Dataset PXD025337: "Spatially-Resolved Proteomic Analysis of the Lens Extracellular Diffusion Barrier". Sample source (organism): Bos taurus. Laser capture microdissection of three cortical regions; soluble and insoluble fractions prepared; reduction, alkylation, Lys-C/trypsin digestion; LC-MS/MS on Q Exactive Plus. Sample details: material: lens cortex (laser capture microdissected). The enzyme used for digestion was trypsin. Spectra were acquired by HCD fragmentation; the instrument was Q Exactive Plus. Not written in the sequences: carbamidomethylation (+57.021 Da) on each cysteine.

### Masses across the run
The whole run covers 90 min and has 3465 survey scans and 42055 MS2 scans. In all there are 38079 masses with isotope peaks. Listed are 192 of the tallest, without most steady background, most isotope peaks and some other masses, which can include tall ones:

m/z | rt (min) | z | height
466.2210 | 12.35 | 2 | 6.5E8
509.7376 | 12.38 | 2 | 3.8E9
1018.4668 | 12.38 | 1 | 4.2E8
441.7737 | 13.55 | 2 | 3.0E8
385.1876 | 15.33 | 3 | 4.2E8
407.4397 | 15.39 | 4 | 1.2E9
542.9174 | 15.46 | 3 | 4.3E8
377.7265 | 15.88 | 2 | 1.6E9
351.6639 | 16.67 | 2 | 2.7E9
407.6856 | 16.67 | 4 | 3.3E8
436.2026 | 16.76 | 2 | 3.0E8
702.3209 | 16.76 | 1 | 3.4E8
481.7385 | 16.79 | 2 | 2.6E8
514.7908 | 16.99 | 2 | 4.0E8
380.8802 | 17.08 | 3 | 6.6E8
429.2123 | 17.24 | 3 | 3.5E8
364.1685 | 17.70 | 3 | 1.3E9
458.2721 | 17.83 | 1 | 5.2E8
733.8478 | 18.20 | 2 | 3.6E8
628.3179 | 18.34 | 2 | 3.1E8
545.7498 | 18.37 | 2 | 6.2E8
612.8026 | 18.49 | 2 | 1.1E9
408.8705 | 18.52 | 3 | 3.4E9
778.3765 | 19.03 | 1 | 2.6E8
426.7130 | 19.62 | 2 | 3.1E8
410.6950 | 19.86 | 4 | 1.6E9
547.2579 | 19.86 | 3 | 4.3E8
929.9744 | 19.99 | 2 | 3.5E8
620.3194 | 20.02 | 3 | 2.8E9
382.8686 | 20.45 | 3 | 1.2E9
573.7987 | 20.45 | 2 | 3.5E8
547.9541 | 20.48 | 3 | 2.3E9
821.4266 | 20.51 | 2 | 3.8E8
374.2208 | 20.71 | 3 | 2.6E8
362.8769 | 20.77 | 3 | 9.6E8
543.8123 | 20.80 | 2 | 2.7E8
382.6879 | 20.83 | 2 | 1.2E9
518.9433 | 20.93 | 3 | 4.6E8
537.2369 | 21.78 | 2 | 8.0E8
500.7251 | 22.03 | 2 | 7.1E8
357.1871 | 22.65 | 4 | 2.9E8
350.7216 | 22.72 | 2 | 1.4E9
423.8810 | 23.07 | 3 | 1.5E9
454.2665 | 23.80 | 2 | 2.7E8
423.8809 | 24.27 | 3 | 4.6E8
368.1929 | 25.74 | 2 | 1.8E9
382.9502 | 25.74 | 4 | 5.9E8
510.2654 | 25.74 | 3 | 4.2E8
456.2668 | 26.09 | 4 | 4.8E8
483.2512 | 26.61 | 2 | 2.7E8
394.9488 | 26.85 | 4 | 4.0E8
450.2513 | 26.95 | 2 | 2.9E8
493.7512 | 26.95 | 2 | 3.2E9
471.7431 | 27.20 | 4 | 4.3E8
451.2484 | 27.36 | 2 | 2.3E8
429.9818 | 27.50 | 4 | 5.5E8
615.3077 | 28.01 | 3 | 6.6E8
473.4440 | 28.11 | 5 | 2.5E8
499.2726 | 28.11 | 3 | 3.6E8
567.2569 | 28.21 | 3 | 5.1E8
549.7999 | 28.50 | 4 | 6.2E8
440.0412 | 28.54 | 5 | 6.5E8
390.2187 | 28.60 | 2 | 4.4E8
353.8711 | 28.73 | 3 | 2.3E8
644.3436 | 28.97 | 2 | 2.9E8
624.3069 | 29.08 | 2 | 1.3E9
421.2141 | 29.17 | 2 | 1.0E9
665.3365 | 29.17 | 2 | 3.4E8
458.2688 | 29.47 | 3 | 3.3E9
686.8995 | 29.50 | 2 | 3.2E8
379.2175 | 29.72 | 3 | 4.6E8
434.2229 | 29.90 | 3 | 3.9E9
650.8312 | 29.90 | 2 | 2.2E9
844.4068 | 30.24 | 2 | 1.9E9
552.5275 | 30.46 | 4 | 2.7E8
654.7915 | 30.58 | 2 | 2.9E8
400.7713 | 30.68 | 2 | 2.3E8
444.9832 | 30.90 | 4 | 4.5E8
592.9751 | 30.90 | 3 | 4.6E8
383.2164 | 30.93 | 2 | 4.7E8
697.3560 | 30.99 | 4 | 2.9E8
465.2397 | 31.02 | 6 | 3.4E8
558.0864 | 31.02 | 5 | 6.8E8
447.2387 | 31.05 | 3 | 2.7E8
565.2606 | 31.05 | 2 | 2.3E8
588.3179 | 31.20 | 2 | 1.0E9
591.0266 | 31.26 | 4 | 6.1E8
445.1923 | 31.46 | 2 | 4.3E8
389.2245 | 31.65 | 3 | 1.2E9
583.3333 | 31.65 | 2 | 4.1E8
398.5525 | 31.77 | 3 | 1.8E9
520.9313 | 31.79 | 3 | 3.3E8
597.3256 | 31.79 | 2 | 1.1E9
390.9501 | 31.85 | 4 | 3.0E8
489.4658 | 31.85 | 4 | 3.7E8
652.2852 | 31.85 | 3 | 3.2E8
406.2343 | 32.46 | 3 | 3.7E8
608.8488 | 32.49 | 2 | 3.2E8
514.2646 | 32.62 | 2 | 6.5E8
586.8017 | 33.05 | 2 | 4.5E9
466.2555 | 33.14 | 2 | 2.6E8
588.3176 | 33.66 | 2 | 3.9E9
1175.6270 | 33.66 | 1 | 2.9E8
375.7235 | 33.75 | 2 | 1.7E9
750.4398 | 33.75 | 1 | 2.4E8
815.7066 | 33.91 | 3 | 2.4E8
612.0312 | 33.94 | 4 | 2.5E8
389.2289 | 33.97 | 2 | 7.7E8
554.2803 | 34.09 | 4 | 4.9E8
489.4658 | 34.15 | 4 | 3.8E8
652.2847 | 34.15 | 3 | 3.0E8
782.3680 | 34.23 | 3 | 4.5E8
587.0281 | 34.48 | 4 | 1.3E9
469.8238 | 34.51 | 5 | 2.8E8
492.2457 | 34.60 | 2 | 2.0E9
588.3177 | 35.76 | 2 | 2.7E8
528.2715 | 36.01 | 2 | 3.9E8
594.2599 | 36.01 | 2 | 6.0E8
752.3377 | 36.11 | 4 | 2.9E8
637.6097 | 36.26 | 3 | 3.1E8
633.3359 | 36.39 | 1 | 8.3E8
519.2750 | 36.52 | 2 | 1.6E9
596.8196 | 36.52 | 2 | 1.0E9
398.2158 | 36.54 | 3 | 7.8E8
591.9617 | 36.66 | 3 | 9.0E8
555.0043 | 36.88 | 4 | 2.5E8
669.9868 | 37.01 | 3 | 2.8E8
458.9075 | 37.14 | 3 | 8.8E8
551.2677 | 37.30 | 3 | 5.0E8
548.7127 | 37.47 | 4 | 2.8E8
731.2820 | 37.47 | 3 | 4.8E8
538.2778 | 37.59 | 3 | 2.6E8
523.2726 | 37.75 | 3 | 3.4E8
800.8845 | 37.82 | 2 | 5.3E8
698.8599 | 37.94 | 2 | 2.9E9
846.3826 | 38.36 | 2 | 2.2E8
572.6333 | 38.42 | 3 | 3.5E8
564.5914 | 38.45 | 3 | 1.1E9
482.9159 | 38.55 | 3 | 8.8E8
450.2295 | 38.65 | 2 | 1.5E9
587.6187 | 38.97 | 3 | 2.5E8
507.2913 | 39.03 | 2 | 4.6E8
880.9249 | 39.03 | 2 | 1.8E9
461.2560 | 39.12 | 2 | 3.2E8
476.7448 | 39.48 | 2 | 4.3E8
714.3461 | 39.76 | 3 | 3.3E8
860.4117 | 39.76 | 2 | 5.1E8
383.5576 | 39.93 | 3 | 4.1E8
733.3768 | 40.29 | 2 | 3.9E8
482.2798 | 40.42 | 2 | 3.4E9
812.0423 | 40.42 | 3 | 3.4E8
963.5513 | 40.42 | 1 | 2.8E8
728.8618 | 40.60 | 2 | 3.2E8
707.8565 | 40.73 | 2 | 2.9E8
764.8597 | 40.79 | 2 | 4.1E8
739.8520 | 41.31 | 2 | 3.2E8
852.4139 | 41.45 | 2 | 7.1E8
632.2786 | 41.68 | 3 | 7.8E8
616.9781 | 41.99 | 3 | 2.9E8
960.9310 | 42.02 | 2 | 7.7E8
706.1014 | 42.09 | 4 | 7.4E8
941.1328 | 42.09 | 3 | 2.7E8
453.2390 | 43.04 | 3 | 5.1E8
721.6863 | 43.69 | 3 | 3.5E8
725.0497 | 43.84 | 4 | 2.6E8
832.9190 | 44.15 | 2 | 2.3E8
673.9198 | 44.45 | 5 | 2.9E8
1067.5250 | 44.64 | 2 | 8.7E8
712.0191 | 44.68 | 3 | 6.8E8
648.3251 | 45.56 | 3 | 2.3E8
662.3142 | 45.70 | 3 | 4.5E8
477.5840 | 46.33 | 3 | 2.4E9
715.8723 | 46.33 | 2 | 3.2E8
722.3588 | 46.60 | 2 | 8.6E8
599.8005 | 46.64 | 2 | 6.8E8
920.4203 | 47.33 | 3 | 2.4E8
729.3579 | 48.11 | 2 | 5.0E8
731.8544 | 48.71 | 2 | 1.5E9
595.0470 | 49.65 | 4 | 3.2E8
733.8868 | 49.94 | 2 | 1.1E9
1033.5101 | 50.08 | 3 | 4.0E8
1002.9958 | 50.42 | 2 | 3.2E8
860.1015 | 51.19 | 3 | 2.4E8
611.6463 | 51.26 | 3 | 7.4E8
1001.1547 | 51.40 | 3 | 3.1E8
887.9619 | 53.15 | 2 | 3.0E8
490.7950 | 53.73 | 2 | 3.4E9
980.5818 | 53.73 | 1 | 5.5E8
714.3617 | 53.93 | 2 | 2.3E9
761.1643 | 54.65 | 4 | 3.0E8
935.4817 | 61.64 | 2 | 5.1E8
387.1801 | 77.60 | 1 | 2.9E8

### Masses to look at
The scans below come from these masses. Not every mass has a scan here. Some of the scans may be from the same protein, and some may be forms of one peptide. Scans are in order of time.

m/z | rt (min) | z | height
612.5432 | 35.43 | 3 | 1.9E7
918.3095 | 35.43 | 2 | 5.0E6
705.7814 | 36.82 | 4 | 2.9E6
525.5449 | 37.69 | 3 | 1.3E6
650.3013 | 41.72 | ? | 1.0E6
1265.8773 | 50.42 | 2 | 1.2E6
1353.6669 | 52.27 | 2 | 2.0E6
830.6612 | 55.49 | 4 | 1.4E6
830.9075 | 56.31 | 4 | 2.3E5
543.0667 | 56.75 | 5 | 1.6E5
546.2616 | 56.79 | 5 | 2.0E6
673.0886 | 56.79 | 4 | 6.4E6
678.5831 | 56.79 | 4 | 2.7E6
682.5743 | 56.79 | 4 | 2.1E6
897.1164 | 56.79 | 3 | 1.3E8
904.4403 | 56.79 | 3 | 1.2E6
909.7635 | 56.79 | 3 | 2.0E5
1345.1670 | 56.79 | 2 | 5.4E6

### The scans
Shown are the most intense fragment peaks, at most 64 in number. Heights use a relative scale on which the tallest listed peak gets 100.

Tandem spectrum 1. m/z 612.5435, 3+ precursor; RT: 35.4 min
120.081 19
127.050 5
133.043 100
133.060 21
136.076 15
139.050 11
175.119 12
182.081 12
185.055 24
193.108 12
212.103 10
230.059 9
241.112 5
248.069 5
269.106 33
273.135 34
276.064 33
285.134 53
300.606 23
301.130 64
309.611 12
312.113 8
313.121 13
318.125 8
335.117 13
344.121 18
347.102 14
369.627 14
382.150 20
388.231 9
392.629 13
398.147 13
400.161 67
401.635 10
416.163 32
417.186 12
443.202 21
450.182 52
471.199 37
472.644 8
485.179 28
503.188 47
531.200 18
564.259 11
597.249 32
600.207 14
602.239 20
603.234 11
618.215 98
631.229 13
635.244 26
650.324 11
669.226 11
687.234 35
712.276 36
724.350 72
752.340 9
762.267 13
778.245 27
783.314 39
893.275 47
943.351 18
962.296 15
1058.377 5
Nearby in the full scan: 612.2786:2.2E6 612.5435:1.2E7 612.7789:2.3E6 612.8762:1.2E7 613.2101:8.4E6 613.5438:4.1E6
Fragment matches:
182.081 → y1
313.121 → y2
450.182 → y3
597.249 → y4
712.276 → y5
783.314 → y6
943.351 → y7
1058.377 → y8
301.130 → b2
416.163 → b3
503.188 → b4
618.215 → b5
309.611 → b5++
778.245 → b6
893.275 → b7
398.147 → b3-H2O
485.179 → b4-H2O
600.207 → b5-H2O
300.606 → b5-H2O++
273.135 → a2
241.112 → int HM-CO
248.069 → int DC-CO
269.106 → int HM
276.064 → int DC
285.134 → int FH
347.102 → int DCA
400.161 → int DFH
471.199 → int ADFH
531.200 → int DFHM
120.081 → immonium F
133.043 → immonium C(cam)
136.076 → immonium Y
Top hit: HYDSDCDCADFHMY - 99%

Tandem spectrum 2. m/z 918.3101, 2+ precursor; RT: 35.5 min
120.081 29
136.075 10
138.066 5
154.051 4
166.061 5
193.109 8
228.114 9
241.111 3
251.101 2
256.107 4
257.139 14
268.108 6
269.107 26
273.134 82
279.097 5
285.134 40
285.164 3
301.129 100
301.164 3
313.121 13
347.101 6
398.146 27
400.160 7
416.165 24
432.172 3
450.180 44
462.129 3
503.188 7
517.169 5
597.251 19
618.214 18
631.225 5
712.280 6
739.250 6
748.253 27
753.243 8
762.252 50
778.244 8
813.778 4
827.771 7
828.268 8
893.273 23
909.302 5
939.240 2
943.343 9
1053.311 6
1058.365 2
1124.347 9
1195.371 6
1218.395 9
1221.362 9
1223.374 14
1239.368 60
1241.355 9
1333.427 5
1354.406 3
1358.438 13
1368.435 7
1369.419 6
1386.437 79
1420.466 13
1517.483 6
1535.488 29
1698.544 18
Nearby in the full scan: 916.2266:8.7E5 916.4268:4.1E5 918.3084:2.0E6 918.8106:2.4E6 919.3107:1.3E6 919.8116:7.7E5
Same neutral mass as scan 1, in a different charge state and at about the same time. Recurring here: scan 1's b6, b7, y2, y3, y4, y5, y7 and y8.
Fragment matches:
313.121 → y2
450.180 → y3
597.251 → y4
712.280 → y5
943.343 → y7
1058.365 → y8
1218.395 → y9
1333.427 → y10
1420.466 → y11
1535.488 → y12
1698.544 → y13
301.129 → b2
503.188 → b4
618.214 → b5
778.244 → b6
893.273 → b7
1053.311 → b8
1124.347 → b9
1239.368 → b10
1386.437 → b11
762.252 → b12++
827.771 → b13++
432.172 → y3-H2O
1517.483 → y12-H2O
398.146 → b3-H2O
1221.362 → b10-H2O
1368.435 → b11-H2O
753.243 → b12-H2O++
273.134 → a2
1358.438 → a11
909.302 → prec-H2O++
241.111 → int HM-CO
251.101 → int YD-CO
257.139 → int FH-CO
269.107 → int HM
279.097 → int YD
285.134 → int FH
347.101 → int DCA
400.160 → int DFH
462.129 → int DCAD
120.081 → immonium F
136.075 → immonium Y
828.268 → b13++ iso1
Top hit: HYDSDCDCADFHMY - 99%

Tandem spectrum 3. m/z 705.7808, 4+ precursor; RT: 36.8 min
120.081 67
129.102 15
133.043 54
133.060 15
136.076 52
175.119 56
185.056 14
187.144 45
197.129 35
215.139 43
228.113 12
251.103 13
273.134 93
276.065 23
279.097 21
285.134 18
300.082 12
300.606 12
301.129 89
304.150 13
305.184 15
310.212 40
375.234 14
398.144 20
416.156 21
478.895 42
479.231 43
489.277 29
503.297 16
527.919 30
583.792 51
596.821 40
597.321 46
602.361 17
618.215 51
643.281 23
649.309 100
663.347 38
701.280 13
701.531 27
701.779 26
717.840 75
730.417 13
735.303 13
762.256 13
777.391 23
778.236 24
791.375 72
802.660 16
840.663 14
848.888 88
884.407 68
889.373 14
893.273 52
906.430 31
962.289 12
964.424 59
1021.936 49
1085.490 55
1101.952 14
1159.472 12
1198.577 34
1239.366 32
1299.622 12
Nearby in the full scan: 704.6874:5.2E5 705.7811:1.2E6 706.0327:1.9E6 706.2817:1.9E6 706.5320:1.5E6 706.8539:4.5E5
Relative to scan 1, this peptide measures about 984.49 Da heavier. Recurring here: that scan's b2, b3, b5 and b7.
Fragment matches:
175.119 → y1
375.234 → y3
489.277 → y4
649.309 → y5
717.840 → y11++
478.895 → y11+++
791.375 → y12++
527.919 → y12+++
848.888 → y13++
884.407 → y14++
964.424 → y15++
643.281 → y15+++
1021.936 → y16++
1101.952 → y17++
1159.472 → y18++
840.663 → y20+++
301.129 → b2
416.156 → b3
618.215 → b5
893.273 → b7
1239.366 → b10
762.256 → b12++
398.144 → b3-H2O
300.606 → b5-H2O++
273.134 → a2
701.280 → prec-H2O++++
701.531 → prec-NH3++++
251.103 → int YD-CO
276.065 → int DC
279.097 → int YD
285.134 → int FH
120.081 → immonium F
133.043 → immonium C(cam)
136.076 → immonium Y
479.231 → y11+++ iso1
701.779 → prec-NH3++++ iso1
Top hit: HYDSDCDCADFHM[Oxidation]YLS[Dehydrated]RCNSIR - 70%; or HYDSDCDCADFHM[Oxidation]YLSRCNS[Dehydrated]IR - 5%; or something unlisted - 25%
Localization is not certain.

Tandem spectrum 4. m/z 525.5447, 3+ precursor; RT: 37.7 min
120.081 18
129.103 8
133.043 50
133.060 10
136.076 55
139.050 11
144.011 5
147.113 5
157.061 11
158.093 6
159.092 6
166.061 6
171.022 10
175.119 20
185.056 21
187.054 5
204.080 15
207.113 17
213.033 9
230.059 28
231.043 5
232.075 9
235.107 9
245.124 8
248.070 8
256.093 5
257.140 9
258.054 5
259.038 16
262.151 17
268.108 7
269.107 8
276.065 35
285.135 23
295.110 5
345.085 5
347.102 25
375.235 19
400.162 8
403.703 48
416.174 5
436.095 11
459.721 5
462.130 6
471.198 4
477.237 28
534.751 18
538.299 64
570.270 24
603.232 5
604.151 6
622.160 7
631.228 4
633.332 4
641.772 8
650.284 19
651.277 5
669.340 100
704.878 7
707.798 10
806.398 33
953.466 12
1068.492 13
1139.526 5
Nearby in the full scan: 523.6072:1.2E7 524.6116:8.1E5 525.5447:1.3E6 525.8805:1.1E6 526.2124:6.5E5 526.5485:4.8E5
Fragment matches:
175.119 → y1
262.151 → y2
375.235 → y3
538.299 → y4
669.340 → y5
806.398 → y6
403.703 → y6++
953.466 → y7
477.237 → y7++
1068.492 → y8
534.751 → y8++
1139.526 → y9
570.270 → y9++
650.284 → y10++
707.798 → y11++
276.065 → b2
436.095 → b3
622.160 → b5
158.093 → y1-NH3
245.124 → y2-NH3
641.772 → y10-NH3++
258.054 → b2-H2O
604.151 → b5-H2O
133.043 → a1
248.070 → a2
204.080 → int CA-CO
232.075 → int CA
257.140 → int FH-CO
269.107 → int HM
285.135 → int FH
295.110 → int MY
347.102 → int DCA
400.162 → int DFH
416.174 → int FHM
462.130 → int DCAD
471.198 → int ADFH
120.081 → immonium F
136.076 → immonium Y
Top hit: CDCADFHMYLSR - 99%

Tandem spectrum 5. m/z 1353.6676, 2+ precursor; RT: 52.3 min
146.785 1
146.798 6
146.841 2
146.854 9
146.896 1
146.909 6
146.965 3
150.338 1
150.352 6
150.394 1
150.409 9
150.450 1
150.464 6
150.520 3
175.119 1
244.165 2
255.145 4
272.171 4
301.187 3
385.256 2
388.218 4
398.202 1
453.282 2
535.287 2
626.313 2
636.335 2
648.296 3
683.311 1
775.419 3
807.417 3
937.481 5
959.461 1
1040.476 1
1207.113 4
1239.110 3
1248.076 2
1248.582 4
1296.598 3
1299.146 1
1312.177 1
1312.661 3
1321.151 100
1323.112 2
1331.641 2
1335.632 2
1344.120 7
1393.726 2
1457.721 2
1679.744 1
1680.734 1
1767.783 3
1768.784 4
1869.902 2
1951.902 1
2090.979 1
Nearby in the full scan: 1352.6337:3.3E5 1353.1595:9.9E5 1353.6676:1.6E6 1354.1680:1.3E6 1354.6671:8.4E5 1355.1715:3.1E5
Fragment matches:
175.119 → y1
272.171 → y2
385.256 → y3
1457.721 → y12
807.417 → y13++
1239.110 → y21++
255.145 → y2-NH3
1393.726 → y12-CH4SO
775.419 → y13-CH4SO++
1207.113 → y21-CH4SO++
683.311 → b7-H2O
Top hit: VEGGTWAVYERPNFAGYM[Oxidation]YILPR selected as M+1 - 80%; or VEGGTWAVYERP[Oxidation]NFAGYMYILPR selected as M+1 - 10%
Localization is not certain.

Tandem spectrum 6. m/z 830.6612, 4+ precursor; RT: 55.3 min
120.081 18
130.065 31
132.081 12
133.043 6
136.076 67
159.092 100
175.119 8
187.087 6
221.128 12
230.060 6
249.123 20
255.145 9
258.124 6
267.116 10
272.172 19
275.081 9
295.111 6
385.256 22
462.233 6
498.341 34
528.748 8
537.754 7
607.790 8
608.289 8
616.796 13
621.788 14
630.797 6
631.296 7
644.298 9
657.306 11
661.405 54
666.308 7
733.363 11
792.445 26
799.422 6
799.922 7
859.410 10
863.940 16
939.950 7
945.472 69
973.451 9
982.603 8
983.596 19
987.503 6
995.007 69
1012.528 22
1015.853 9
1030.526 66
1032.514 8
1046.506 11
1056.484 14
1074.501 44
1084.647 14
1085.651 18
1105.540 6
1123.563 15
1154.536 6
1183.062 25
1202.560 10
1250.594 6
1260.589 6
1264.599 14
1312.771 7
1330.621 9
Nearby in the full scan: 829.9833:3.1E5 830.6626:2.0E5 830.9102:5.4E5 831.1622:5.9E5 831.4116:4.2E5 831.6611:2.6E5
Fragment matches:
175.119 → y1
272.172 → y2
385.256 → y3
498.341 → y4
661.405 → y5
792.445 → y6
1012.528 → y8
799.422 → y13++
863.940 → y14++
945.472 → y15++
995.007 → y16++
1030.526 → y17++
1123.563 → y18++
1015.853 → y26+++
275.081 → b2
631.296 → b5
859.410 → b7
973.451 → b9
1074.501 → b10
537.754 → b10++
1260.589 → b11
630.797 → b11++
666.308 → b12++
939.950 → b16++
1183.062 → b21++
1264.599 → b22++
255.145 → y2-NH3
1056.484 → b10-H2O
528.748 → b10-H2O++
621.788 → b11-H2O++
657.306 → b12-H2O++
133.043 → a1
1046.506 → a10
258.124 → int WA
267.116 → int YM-CO
295.111 → int YM
120.081 → immonium F
136.076 → immonium Y
159.092 → immonium W
799.922 → y13++ iso1
Top hit: CNSIRVEGGTWAVYERPNFAGYMYILPR - 99%

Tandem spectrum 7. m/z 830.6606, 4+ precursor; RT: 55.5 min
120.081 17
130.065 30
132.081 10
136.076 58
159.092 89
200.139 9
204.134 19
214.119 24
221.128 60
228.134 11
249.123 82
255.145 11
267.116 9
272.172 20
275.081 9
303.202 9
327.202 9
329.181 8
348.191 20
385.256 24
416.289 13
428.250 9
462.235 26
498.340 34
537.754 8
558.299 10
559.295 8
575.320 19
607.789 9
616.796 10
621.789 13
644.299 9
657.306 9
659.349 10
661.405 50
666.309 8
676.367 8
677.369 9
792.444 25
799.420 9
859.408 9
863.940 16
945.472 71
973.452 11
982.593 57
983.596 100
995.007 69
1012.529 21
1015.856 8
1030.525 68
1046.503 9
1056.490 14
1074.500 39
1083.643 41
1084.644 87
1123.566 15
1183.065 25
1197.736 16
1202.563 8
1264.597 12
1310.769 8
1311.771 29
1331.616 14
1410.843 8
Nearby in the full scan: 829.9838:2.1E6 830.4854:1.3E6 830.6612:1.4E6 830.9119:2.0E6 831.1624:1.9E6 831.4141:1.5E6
Same precursor as scan 6 and at about the same time. Recurring here: that scan's y8, y13++, y14++, y15++, y16++, y17++, y18++ and y26+++.
Fragment matches:
272.172 → y2
385.256 → y3
498.340 → y4
661.405 → y5
792.444 → y6
1012.529 → y8
799.420 → y13++
863.940 → y14++
945.472 → y15++
995.007 → y16++
1030.525 → y17++
1123.566 → y18++
1015.856 → y26+++
275.081 → b2
859.408 → b7
973.452 → b9
1074.500 → b10
537.754 → b10++
1331.616 → b12
666.309 → b12++
1183.065 → b21++
1264.597 → b22++
255.145 → y2-NH3
1056.490 → b10-H2O
621.789 → b11-H2O++
657.306 → b12-H2O++
1046.503 → a10
120.081 → immonium F
136.076 → immonium Y
159.092 → immonium W
Top hit: CNSIRVEGGTWAVYERPNFAGYMYILPR - 99%
Probably co-isolated: TFVNITPAEVGILVGK, 2+, precursor 829.48. Ions: y2 204.134, b2 249.123, y3 303.202, b3 348.191, y4 416.289, b4 462.235, b5 575.320, b6 676.367, y10 982.593, y11 1083.643, y13 1310.769

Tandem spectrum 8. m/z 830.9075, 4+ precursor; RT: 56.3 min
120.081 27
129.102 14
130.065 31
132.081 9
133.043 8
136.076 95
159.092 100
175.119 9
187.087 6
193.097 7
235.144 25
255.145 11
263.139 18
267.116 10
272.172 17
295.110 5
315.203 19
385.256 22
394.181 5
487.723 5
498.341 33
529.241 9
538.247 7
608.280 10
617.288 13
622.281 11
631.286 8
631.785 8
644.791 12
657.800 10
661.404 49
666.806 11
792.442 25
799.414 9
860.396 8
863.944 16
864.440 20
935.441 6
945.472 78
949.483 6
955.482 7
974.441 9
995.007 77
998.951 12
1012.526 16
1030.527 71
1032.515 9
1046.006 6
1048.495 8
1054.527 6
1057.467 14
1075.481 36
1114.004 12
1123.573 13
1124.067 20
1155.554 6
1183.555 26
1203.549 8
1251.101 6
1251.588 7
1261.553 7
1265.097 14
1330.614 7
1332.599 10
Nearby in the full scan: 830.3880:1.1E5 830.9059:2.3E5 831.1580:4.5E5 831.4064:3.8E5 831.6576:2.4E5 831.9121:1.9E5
Against scan 6, this peptide measures about 0.99 Da heavier. Shared peaks include scan 6's y6, y8, y13++, y14++, y15++, y16++, y17++ and y18++. Moved by the same mass, divided by the ion's charge: that scan's b7 to 860.396, b9 to 974.441, b10 to 1075.481, b10++ to 538.247, b11 to 1261.553.
Fragment matches:
175.119 → y1
272.172 → y2
385.256 → y3
498.341 → y4
661.404 → y5
792.442 → y6
1012.526 → y8
799.414 → y13++
863.944 → y14++
945.472 → y15++
995.007 → y16++
1030.527 → y17++
1123.573 → y18++
860.396 → b7
974.441 → b9
487.723 → b9++
1075.481 → b10
538.247 → b10++
1261.553 → b11
631.286 → b11++
1332.599 → b12
666.806 → b12++
1183.555 → b21++
1265.097 → b22++
1330.614 → b23++
255.145 → y2-NH3
1057.467 → b10-H2O
529.241 → b10-H2O++
622.281 → b11-H2O++
657.800 → b12-H2O++
133.043 → a1
235.144 → int VY-CO
263.139 → int VY
267.116 → int YM-CO
295.110 → int YM
120.081 → immonium F
136.076 → immonium Y
159.092 → immonium W
631.785 → b11++ iso1
864.440 → y14++ iso1
1124.067 → y18++ iso1
Top hit: CN[Deamidated]SIRVEGGTWAVYERPNFAGYMYILPR - 95%

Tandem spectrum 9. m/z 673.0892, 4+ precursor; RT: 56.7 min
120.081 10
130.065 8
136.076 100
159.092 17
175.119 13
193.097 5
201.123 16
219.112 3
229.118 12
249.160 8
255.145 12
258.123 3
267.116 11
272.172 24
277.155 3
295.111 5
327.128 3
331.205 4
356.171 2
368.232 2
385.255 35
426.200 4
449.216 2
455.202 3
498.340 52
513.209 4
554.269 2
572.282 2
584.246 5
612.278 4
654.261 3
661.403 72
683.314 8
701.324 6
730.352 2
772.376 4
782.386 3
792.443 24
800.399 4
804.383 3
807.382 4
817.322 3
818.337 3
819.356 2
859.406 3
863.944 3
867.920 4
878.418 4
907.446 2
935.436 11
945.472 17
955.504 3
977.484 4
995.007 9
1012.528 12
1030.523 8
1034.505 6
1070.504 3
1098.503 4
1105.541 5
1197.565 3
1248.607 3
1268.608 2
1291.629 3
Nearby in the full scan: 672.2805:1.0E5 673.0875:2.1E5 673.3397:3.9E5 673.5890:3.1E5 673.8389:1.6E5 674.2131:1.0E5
Relative to scan 7, this peptide measures about 630.29 Da lighter. Shared peaks include scan 7's y4, y5, y6, y8, y14++, y15++, y16++ and y17++. Moved by the same mass, divided by the ion's charge: that scan's b7 to 229.118 (b2 here), b12 to 701.324 (b7 here), b21++ to 867.920 (b16++ here).
Fragment matches:
175.119 → y1
272.172 → y2
385.255 → y3
498.340 → y4
661.403 → y5
331.205 → y5++
792.443 → y6
955.504 → y7
1012.528 → y8
863.944 → y14++
945.472 → y15++
995.007 → y16++
1030.523 → y17++
229.118 → b2
701.324 → b7
800.399 → b8
1248.607 → b11
730.352 → b13++
867.920 → b16++
255.145 → y2-NH3
368.232 → y3-NH3
426.200 → b5-H2O
612.278 → b6-H2O
683.314 → b7-H2O
782.386 → b8-H2O
859.406 → b16-NH3++
201.123 → a2
219.112 → int FA
249.160 → int YI-CO
258.123 → int WA
267.116 → int YM-CO
277.155 → int YI
295.111 → int YM
449.216 → int YER
120.081 → immonium F
136.076 → immonium Y
159.092 → immonium W
Top hit: VEGGTWAVYERPNFAGYMYILPR - 99%

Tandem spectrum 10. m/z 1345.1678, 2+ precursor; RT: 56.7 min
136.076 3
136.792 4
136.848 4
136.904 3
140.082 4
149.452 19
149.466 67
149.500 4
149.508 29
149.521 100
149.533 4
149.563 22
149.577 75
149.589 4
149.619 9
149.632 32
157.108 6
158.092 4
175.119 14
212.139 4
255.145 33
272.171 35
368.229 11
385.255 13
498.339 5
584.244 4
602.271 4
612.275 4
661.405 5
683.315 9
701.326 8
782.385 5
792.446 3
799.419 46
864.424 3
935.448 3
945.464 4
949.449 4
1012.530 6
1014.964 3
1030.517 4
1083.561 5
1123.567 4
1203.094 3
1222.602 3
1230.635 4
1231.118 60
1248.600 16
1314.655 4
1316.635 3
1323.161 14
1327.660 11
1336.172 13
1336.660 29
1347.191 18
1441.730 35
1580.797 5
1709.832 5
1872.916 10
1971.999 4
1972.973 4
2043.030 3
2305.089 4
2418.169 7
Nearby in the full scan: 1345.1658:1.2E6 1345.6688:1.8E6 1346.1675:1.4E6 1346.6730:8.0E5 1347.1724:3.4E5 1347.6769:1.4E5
Same neutral mass as scan 9, at another charge and at about the same time. Shared peaks include that scan's y2, y3, y4, y5, y6, y8, y15++ and y17++.
Fragment matches:
175.119 → y1
272.171 → y2
385.255 → y3
498.339 → y4
661.405 → y5
792.446 → y6
1012.530 → y8
1083.561 → y9
1230.635 → y10
1441.730 → y12
799.419 → y13++
945.464 → y15++
1030.517 → y17++
1123.567 → y18++
1231.118 → y21++
701.326 → b7
1248.600 → b11
949.449 → b17++
1014.964 → b18++
2305.089 → b20
2418.169 → b21
157.108 → y1-H2O
158.092 → y1-NH3
255.145 → y2-NH3
368.229 → y3-NH3
1580.797 → y13-NH3
1709.832 → y14-NH3
1872.916 → y15-NH3
1971.999 → y16-NH3
2043.030 → y17-NH3
1222.602 → y21-NH3++
612.275 → b6-H2O
683.315 → b7-H2O
782.385 → b8-H2O
1336.172 → prec-H2O++
1336.660 → prec-NH3++
136.076 → immonium Y
Top hit: VEGGTWAVYERPNFAGYMYILPR - 99%

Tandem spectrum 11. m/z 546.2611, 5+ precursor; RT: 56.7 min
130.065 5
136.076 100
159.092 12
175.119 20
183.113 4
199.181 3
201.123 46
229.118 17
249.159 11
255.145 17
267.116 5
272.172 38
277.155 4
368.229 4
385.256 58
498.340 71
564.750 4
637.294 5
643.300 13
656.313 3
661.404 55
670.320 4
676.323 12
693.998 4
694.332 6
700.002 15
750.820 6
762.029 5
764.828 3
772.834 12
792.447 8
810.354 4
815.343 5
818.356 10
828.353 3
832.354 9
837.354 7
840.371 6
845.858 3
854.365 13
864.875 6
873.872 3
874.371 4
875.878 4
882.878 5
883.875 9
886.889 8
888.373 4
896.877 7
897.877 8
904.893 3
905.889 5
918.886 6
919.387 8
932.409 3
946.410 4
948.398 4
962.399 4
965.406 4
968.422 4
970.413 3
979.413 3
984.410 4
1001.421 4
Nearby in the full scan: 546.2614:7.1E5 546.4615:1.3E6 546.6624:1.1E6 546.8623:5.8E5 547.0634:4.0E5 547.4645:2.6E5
Against scan 9, the neutral mass is about 37.94 Da heavier. The peaks in common include that scan's b2, y1, y2, y3, y4, y5 and y6. Shifted by that mass, divided by the ion's charge: scan 9's b16++ to 886.889.
Fragment matches:
175.119 → y1
272.172 → y2
385.256 → y3
498.340 → y4
661.404 → y5
792.447 → y6
643.300 → y15+++
676.323 → y16+++
700.002 → y17+++
762.029 → y18+++
229.118 → b2
886.889 → b16++
968.422 → b17++
255.145 → y2-NH3
368.229 → y3-NH3
201.123 → a2
249.159 → int YI-CO
277.155 → int YI
136.076 → immonium Y
159.092 → immonium W
Top hit: VEGGTWAVYERPNFAGYMYILPR + a calcium ion in place of two protons (+37.947 Da) (site open) - 90%

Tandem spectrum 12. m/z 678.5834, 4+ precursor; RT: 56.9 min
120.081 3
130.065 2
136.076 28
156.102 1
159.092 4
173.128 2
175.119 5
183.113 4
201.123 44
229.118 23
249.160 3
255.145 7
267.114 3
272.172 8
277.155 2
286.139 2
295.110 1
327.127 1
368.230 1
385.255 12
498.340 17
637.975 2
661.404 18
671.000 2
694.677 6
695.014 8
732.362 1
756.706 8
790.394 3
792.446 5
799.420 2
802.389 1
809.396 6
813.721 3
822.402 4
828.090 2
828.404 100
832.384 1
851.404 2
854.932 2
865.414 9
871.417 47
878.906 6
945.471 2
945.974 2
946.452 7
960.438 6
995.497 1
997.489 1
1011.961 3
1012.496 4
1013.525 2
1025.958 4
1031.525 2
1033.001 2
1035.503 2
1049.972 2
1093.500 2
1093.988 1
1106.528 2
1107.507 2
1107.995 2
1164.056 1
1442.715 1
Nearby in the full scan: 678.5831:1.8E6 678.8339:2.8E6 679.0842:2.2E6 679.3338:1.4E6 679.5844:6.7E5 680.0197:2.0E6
Relative to scan 9, this peptide measures about 21.98 Da heavier. Recurring here: scan 9's b2, y1, y2, y3, y4, y5 and y6. Moved by the same mass, divided by the ion's charge: that scan's b16++ to 878.906.
Fragment matches:
175.119 → y1
272.172 → y2
385.255 → y3
498.340 → y4
661.404 → y5
792.446 → y6
799.420 → y13++
637.975 → y15+++
671.000 → y16+++
694.677 → y17+++
756.706 → y18+++
790.394 → y19+++
809.396 → y20+++
828.404 → y21+++
871.417 → y22+++
229.118 → b2
286.139 → b3
878.906 → b16++
960.438 → b17++
1025.958 → b18++
255.145 → y2-NH3
368.230 → y3-NH3
995.497 → y8-NH3
997.489 → y16-NH3++
1033.001 → y17-NH3++
201.123 → a2
249.160 → int YI-CO
267.114 → int YM-CO
277.155 → int YI
295.110 → int YM
120.081 → immonium F
136.076 → immonium Y
159.092 → immonium W
695.014 → y17+++ iso1
Top hit: VEGGTWAVYERPNFAGYMYILPR with a sodium ion in place of a proton (+21.982 Da) (unlocalised) - 90%

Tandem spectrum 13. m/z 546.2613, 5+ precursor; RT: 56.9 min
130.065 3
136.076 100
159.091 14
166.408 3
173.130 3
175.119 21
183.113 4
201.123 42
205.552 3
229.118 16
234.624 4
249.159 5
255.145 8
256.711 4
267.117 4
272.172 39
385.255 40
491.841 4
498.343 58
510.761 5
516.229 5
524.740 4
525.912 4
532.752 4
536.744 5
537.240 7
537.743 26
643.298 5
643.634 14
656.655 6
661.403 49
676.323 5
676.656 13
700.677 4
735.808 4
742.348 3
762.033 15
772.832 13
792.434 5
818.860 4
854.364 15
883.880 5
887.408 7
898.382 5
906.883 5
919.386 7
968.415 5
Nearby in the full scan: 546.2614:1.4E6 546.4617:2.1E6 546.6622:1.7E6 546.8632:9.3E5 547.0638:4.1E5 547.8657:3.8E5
Fragment matches:
175.119 → y1
272.172 → y2
385.255 → y3
498.343 → y4
661.403 → y5
643.298 → y15+++
676.323 → y16+++
762.033 → y18+++
229.118 → b2
968.415 → b17++
255.145 → y2-NH3
201.123 → a2
136.076 → immonium Y
159.091 → immonium W
Top hit: VEGGTWAVYERPNFAGYMYILPR, carrying a calcium ion in place of two protons (+37.947 Da) at an undetermined site - 40%; or something unlisted - 60%

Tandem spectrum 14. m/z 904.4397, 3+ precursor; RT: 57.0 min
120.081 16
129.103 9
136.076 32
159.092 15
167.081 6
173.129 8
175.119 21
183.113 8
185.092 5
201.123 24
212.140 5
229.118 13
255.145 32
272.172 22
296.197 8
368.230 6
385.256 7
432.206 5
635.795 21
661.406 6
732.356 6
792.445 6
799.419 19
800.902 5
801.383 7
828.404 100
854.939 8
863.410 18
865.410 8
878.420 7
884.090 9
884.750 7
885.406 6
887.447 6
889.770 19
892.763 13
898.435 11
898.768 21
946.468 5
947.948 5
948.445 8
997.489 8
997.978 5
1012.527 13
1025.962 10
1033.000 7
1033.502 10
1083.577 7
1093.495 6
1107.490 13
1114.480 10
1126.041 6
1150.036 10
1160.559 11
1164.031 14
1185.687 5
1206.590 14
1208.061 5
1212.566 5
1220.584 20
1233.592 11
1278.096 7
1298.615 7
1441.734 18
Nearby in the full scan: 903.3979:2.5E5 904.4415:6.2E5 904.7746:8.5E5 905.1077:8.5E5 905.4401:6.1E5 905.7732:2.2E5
Same neutral mass as scan 12, in a different charge state and at about the same time. Recurring here: scan 12's b18++, y1, y2, y3, y5, y6, y13++ and y21+++.
Fragment matches:
175.119 → y1
272.172 → y2
385.256 → y3
661.406 → y5
792.445 → y6
1012.527 → y8
1083.577 → y9
1441.734 → y12
799.419 → y13++
828.404 → y21+++
229.118 → b2
1114.480 → b10
635.795 → b11++
1025.962 → b18++
1107.490 → b19++
1164.031 → b20++
1220.584 → b21++
255.145 → y2-NH3
368.230 → y3-NH3
947.948 → y15-NH3++
997.489 → y16-NH3++
1033.000 → y17-NH3++
1126.041 → y18-NH3++
1233.592 → y21-NH3++
201.123 → a2
898.435 → prec-H2O+++
898.768 → prec-NH3+++
120.081 → immonium F
136.076 → immonium Y
159.092 → immonium W
948.445 → y15-NH3++ iso1
1033.502 → y17-NH3++ iso1
Top hit: VEGGTWAVYERPNFAGYMYILPR, carrying a sodium ion in place of a proton (+21.982 Da) at an undetermined site - 90%

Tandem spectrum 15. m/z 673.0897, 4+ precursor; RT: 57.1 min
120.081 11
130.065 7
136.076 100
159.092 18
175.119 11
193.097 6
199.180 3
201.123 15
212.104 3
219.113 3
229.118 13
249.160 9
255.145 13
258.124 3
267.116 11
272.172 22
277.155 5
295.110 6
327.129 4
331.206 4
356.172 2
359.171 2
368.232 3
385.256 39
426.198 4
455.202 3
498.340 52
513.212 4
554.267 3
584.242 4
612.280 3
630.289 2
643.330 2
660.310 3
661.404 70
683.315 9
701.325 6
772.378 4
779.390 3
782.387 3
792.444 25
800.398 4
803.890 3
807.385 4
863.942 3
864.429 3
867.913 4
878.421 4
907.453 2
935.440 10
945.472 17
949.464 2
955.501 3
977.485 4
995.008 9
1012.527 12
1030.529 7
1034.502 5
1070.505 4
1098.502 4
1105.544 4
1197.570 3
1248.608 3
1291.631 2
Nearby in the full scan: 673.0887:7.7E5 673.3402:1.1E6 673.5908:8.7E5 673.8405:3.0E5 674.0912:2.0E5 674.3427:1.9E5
Same precursor as scan 9 and at about the same time. Shared peaks include that scan's y5++, y6, y7, y8, y14++, y15++, y16++ and y17++.
Fragment matches:
175.119 → y1
272.172 → y2
385.256 → y3
498.340 → y4
661.404 → y5
331.206 → y5++
792.444 → y6
955.501 → y7
1012.527 → y8
863.942 → y14++
945.472 → y15++
995.008 → y16++
1030.529 → y17++
229.118 → b2
630.289 → b6
701.325 → b7
800.398 → b8
1248.608 → b11
803.890 → b14++
867.913 → b16++
255.145 → y2-NH3
368.232 → y3-NH3
426.198 → b5-H2O
612.280 → b6-H2O
683.315 → b7-H2O
782.387 → b8-H2O
201.123 → a2
212.104 → int PN
219.113 → int FA
249.160 → int YI-CO
258.124 → int WA
267.116 → int YM-CO
277.155 → int YI
295.110 → int YM
359.171 → int TWA
120.081 → immonium F
136.076 → immonium Y
159.092 → immonium W
Top hit: VEGGTWAVYERPNFAGYMYILPR - 99%

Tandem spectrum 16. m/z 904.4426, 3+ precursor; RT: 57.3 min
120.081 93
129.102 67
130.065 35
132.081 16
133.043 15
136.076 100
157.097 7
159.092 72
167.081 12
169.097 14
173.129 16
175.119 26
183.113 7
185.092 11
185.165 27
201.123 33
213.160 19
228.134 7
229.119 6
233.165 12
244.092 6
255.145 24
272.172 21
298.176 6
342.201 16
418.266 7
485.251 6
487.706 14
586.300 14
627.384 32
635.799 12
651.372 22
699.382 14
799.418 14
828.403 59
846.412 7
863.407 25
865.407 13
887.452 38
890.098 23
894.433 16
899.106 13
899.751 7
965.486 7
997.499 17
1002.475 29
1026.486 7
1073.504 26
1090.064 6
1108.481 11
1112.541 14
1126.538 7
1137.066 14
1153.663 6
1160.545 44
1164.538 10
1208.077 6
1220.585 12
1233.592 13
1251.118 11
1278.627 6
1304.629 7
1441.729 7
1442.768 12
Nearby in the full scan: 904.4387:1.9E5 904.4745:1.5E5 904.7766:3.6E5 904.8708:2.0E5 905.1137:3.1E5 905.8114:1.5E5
The same neutral mass and time as scan 12, whose b2, y2, y13++ and y21+++ are here too. So this is probably the same peptide, though this scan can't settle it alone.
Fragment matches: no assignments
Top hit: none found

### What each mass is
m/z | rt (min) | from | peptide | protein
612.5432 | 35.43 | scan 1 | HYDSDCDCADFHMY | CRYGS
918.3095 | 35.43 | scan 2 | HYDSDCDCADFHMY | CRYGS
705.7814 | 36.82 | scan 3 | HYDSDCDCADFHM[Oxidation]YLS[Dehydrated]RCNSIR (uncertain) | CRYGS, if the peptide is right
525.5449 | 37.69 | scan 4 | CDCADFHMYLSR | CRYGS
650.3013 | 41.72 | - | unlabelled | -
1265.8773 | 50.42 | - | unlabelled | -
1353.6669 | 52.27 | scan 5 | VEGGTWAVYERPNFAGYM[Oxidation]YILPR selected as M+1 (site uncertain) | CRYGS
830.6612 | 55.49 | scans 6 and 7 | CNSIRVEGGTWAVYERPNFAGYMYILPR | CRYGS
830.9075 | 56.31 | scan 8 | CN[Deamidated]SIRVEGGTWAVYERPNFAGYMYILPR | CRYGS
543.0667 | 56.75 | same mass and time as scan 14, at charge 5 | VEGGTWAVYERPNFAGYMYILPR with a sodium ion in place of a proton (+21.982 Da) (unlocalised) | CRYGS
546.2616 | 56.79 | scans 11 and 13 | VEGGTWAVYERPNFAGYMYILPR + a calcium ion in place of two protons (+37.947 Da) (site open) | CRYGS
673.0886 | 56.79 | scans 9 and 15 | VEGGTWAVYERPNFAGYMYILPR | CRYGS
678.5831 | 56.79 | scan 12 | VEGGTWAVYERPNFAGYMYILPR with a sodium ion in place of a proton (+21.982 Da); the site is not settled | CRYGS
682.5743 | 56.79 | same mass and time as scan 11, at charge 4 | VEGGTWAVYERPNFAGYMYILPR with a calcium ion in place of two protons (+37.947 Da); the site is not settled | CRYGS
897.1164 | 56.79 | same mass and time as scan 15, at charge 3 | VEGGTWAVYERPNFAGYMYILPR | CRYGS
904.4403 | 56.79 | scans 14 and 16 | VEGGTWAVYERPNFAGYMYILPR with a sodium ion in place of a proton (+21.982 Da); the site is not settled | CRYGS
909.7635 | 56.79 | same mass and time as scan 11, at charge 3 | VEGGTWAVYERPNFAGYMYILPR and a calcium ion in place of two protons (+37.947 Da), position not fixed by the fragments | CRYGS
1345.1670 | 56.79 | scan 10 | VEGGTWAVYERPNFAGYMYILPR | CRYGS

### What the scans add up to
- Scans 1, 2, 4, 5, 6, 7, 8, 9, 10, 11, 12, 14 and 15: 4 peptides of Gamma-crystallin S (CRYGS, P06504). These scans cover residues 20-64 of its 178 residues. Scans 3 and 13 may belong here too.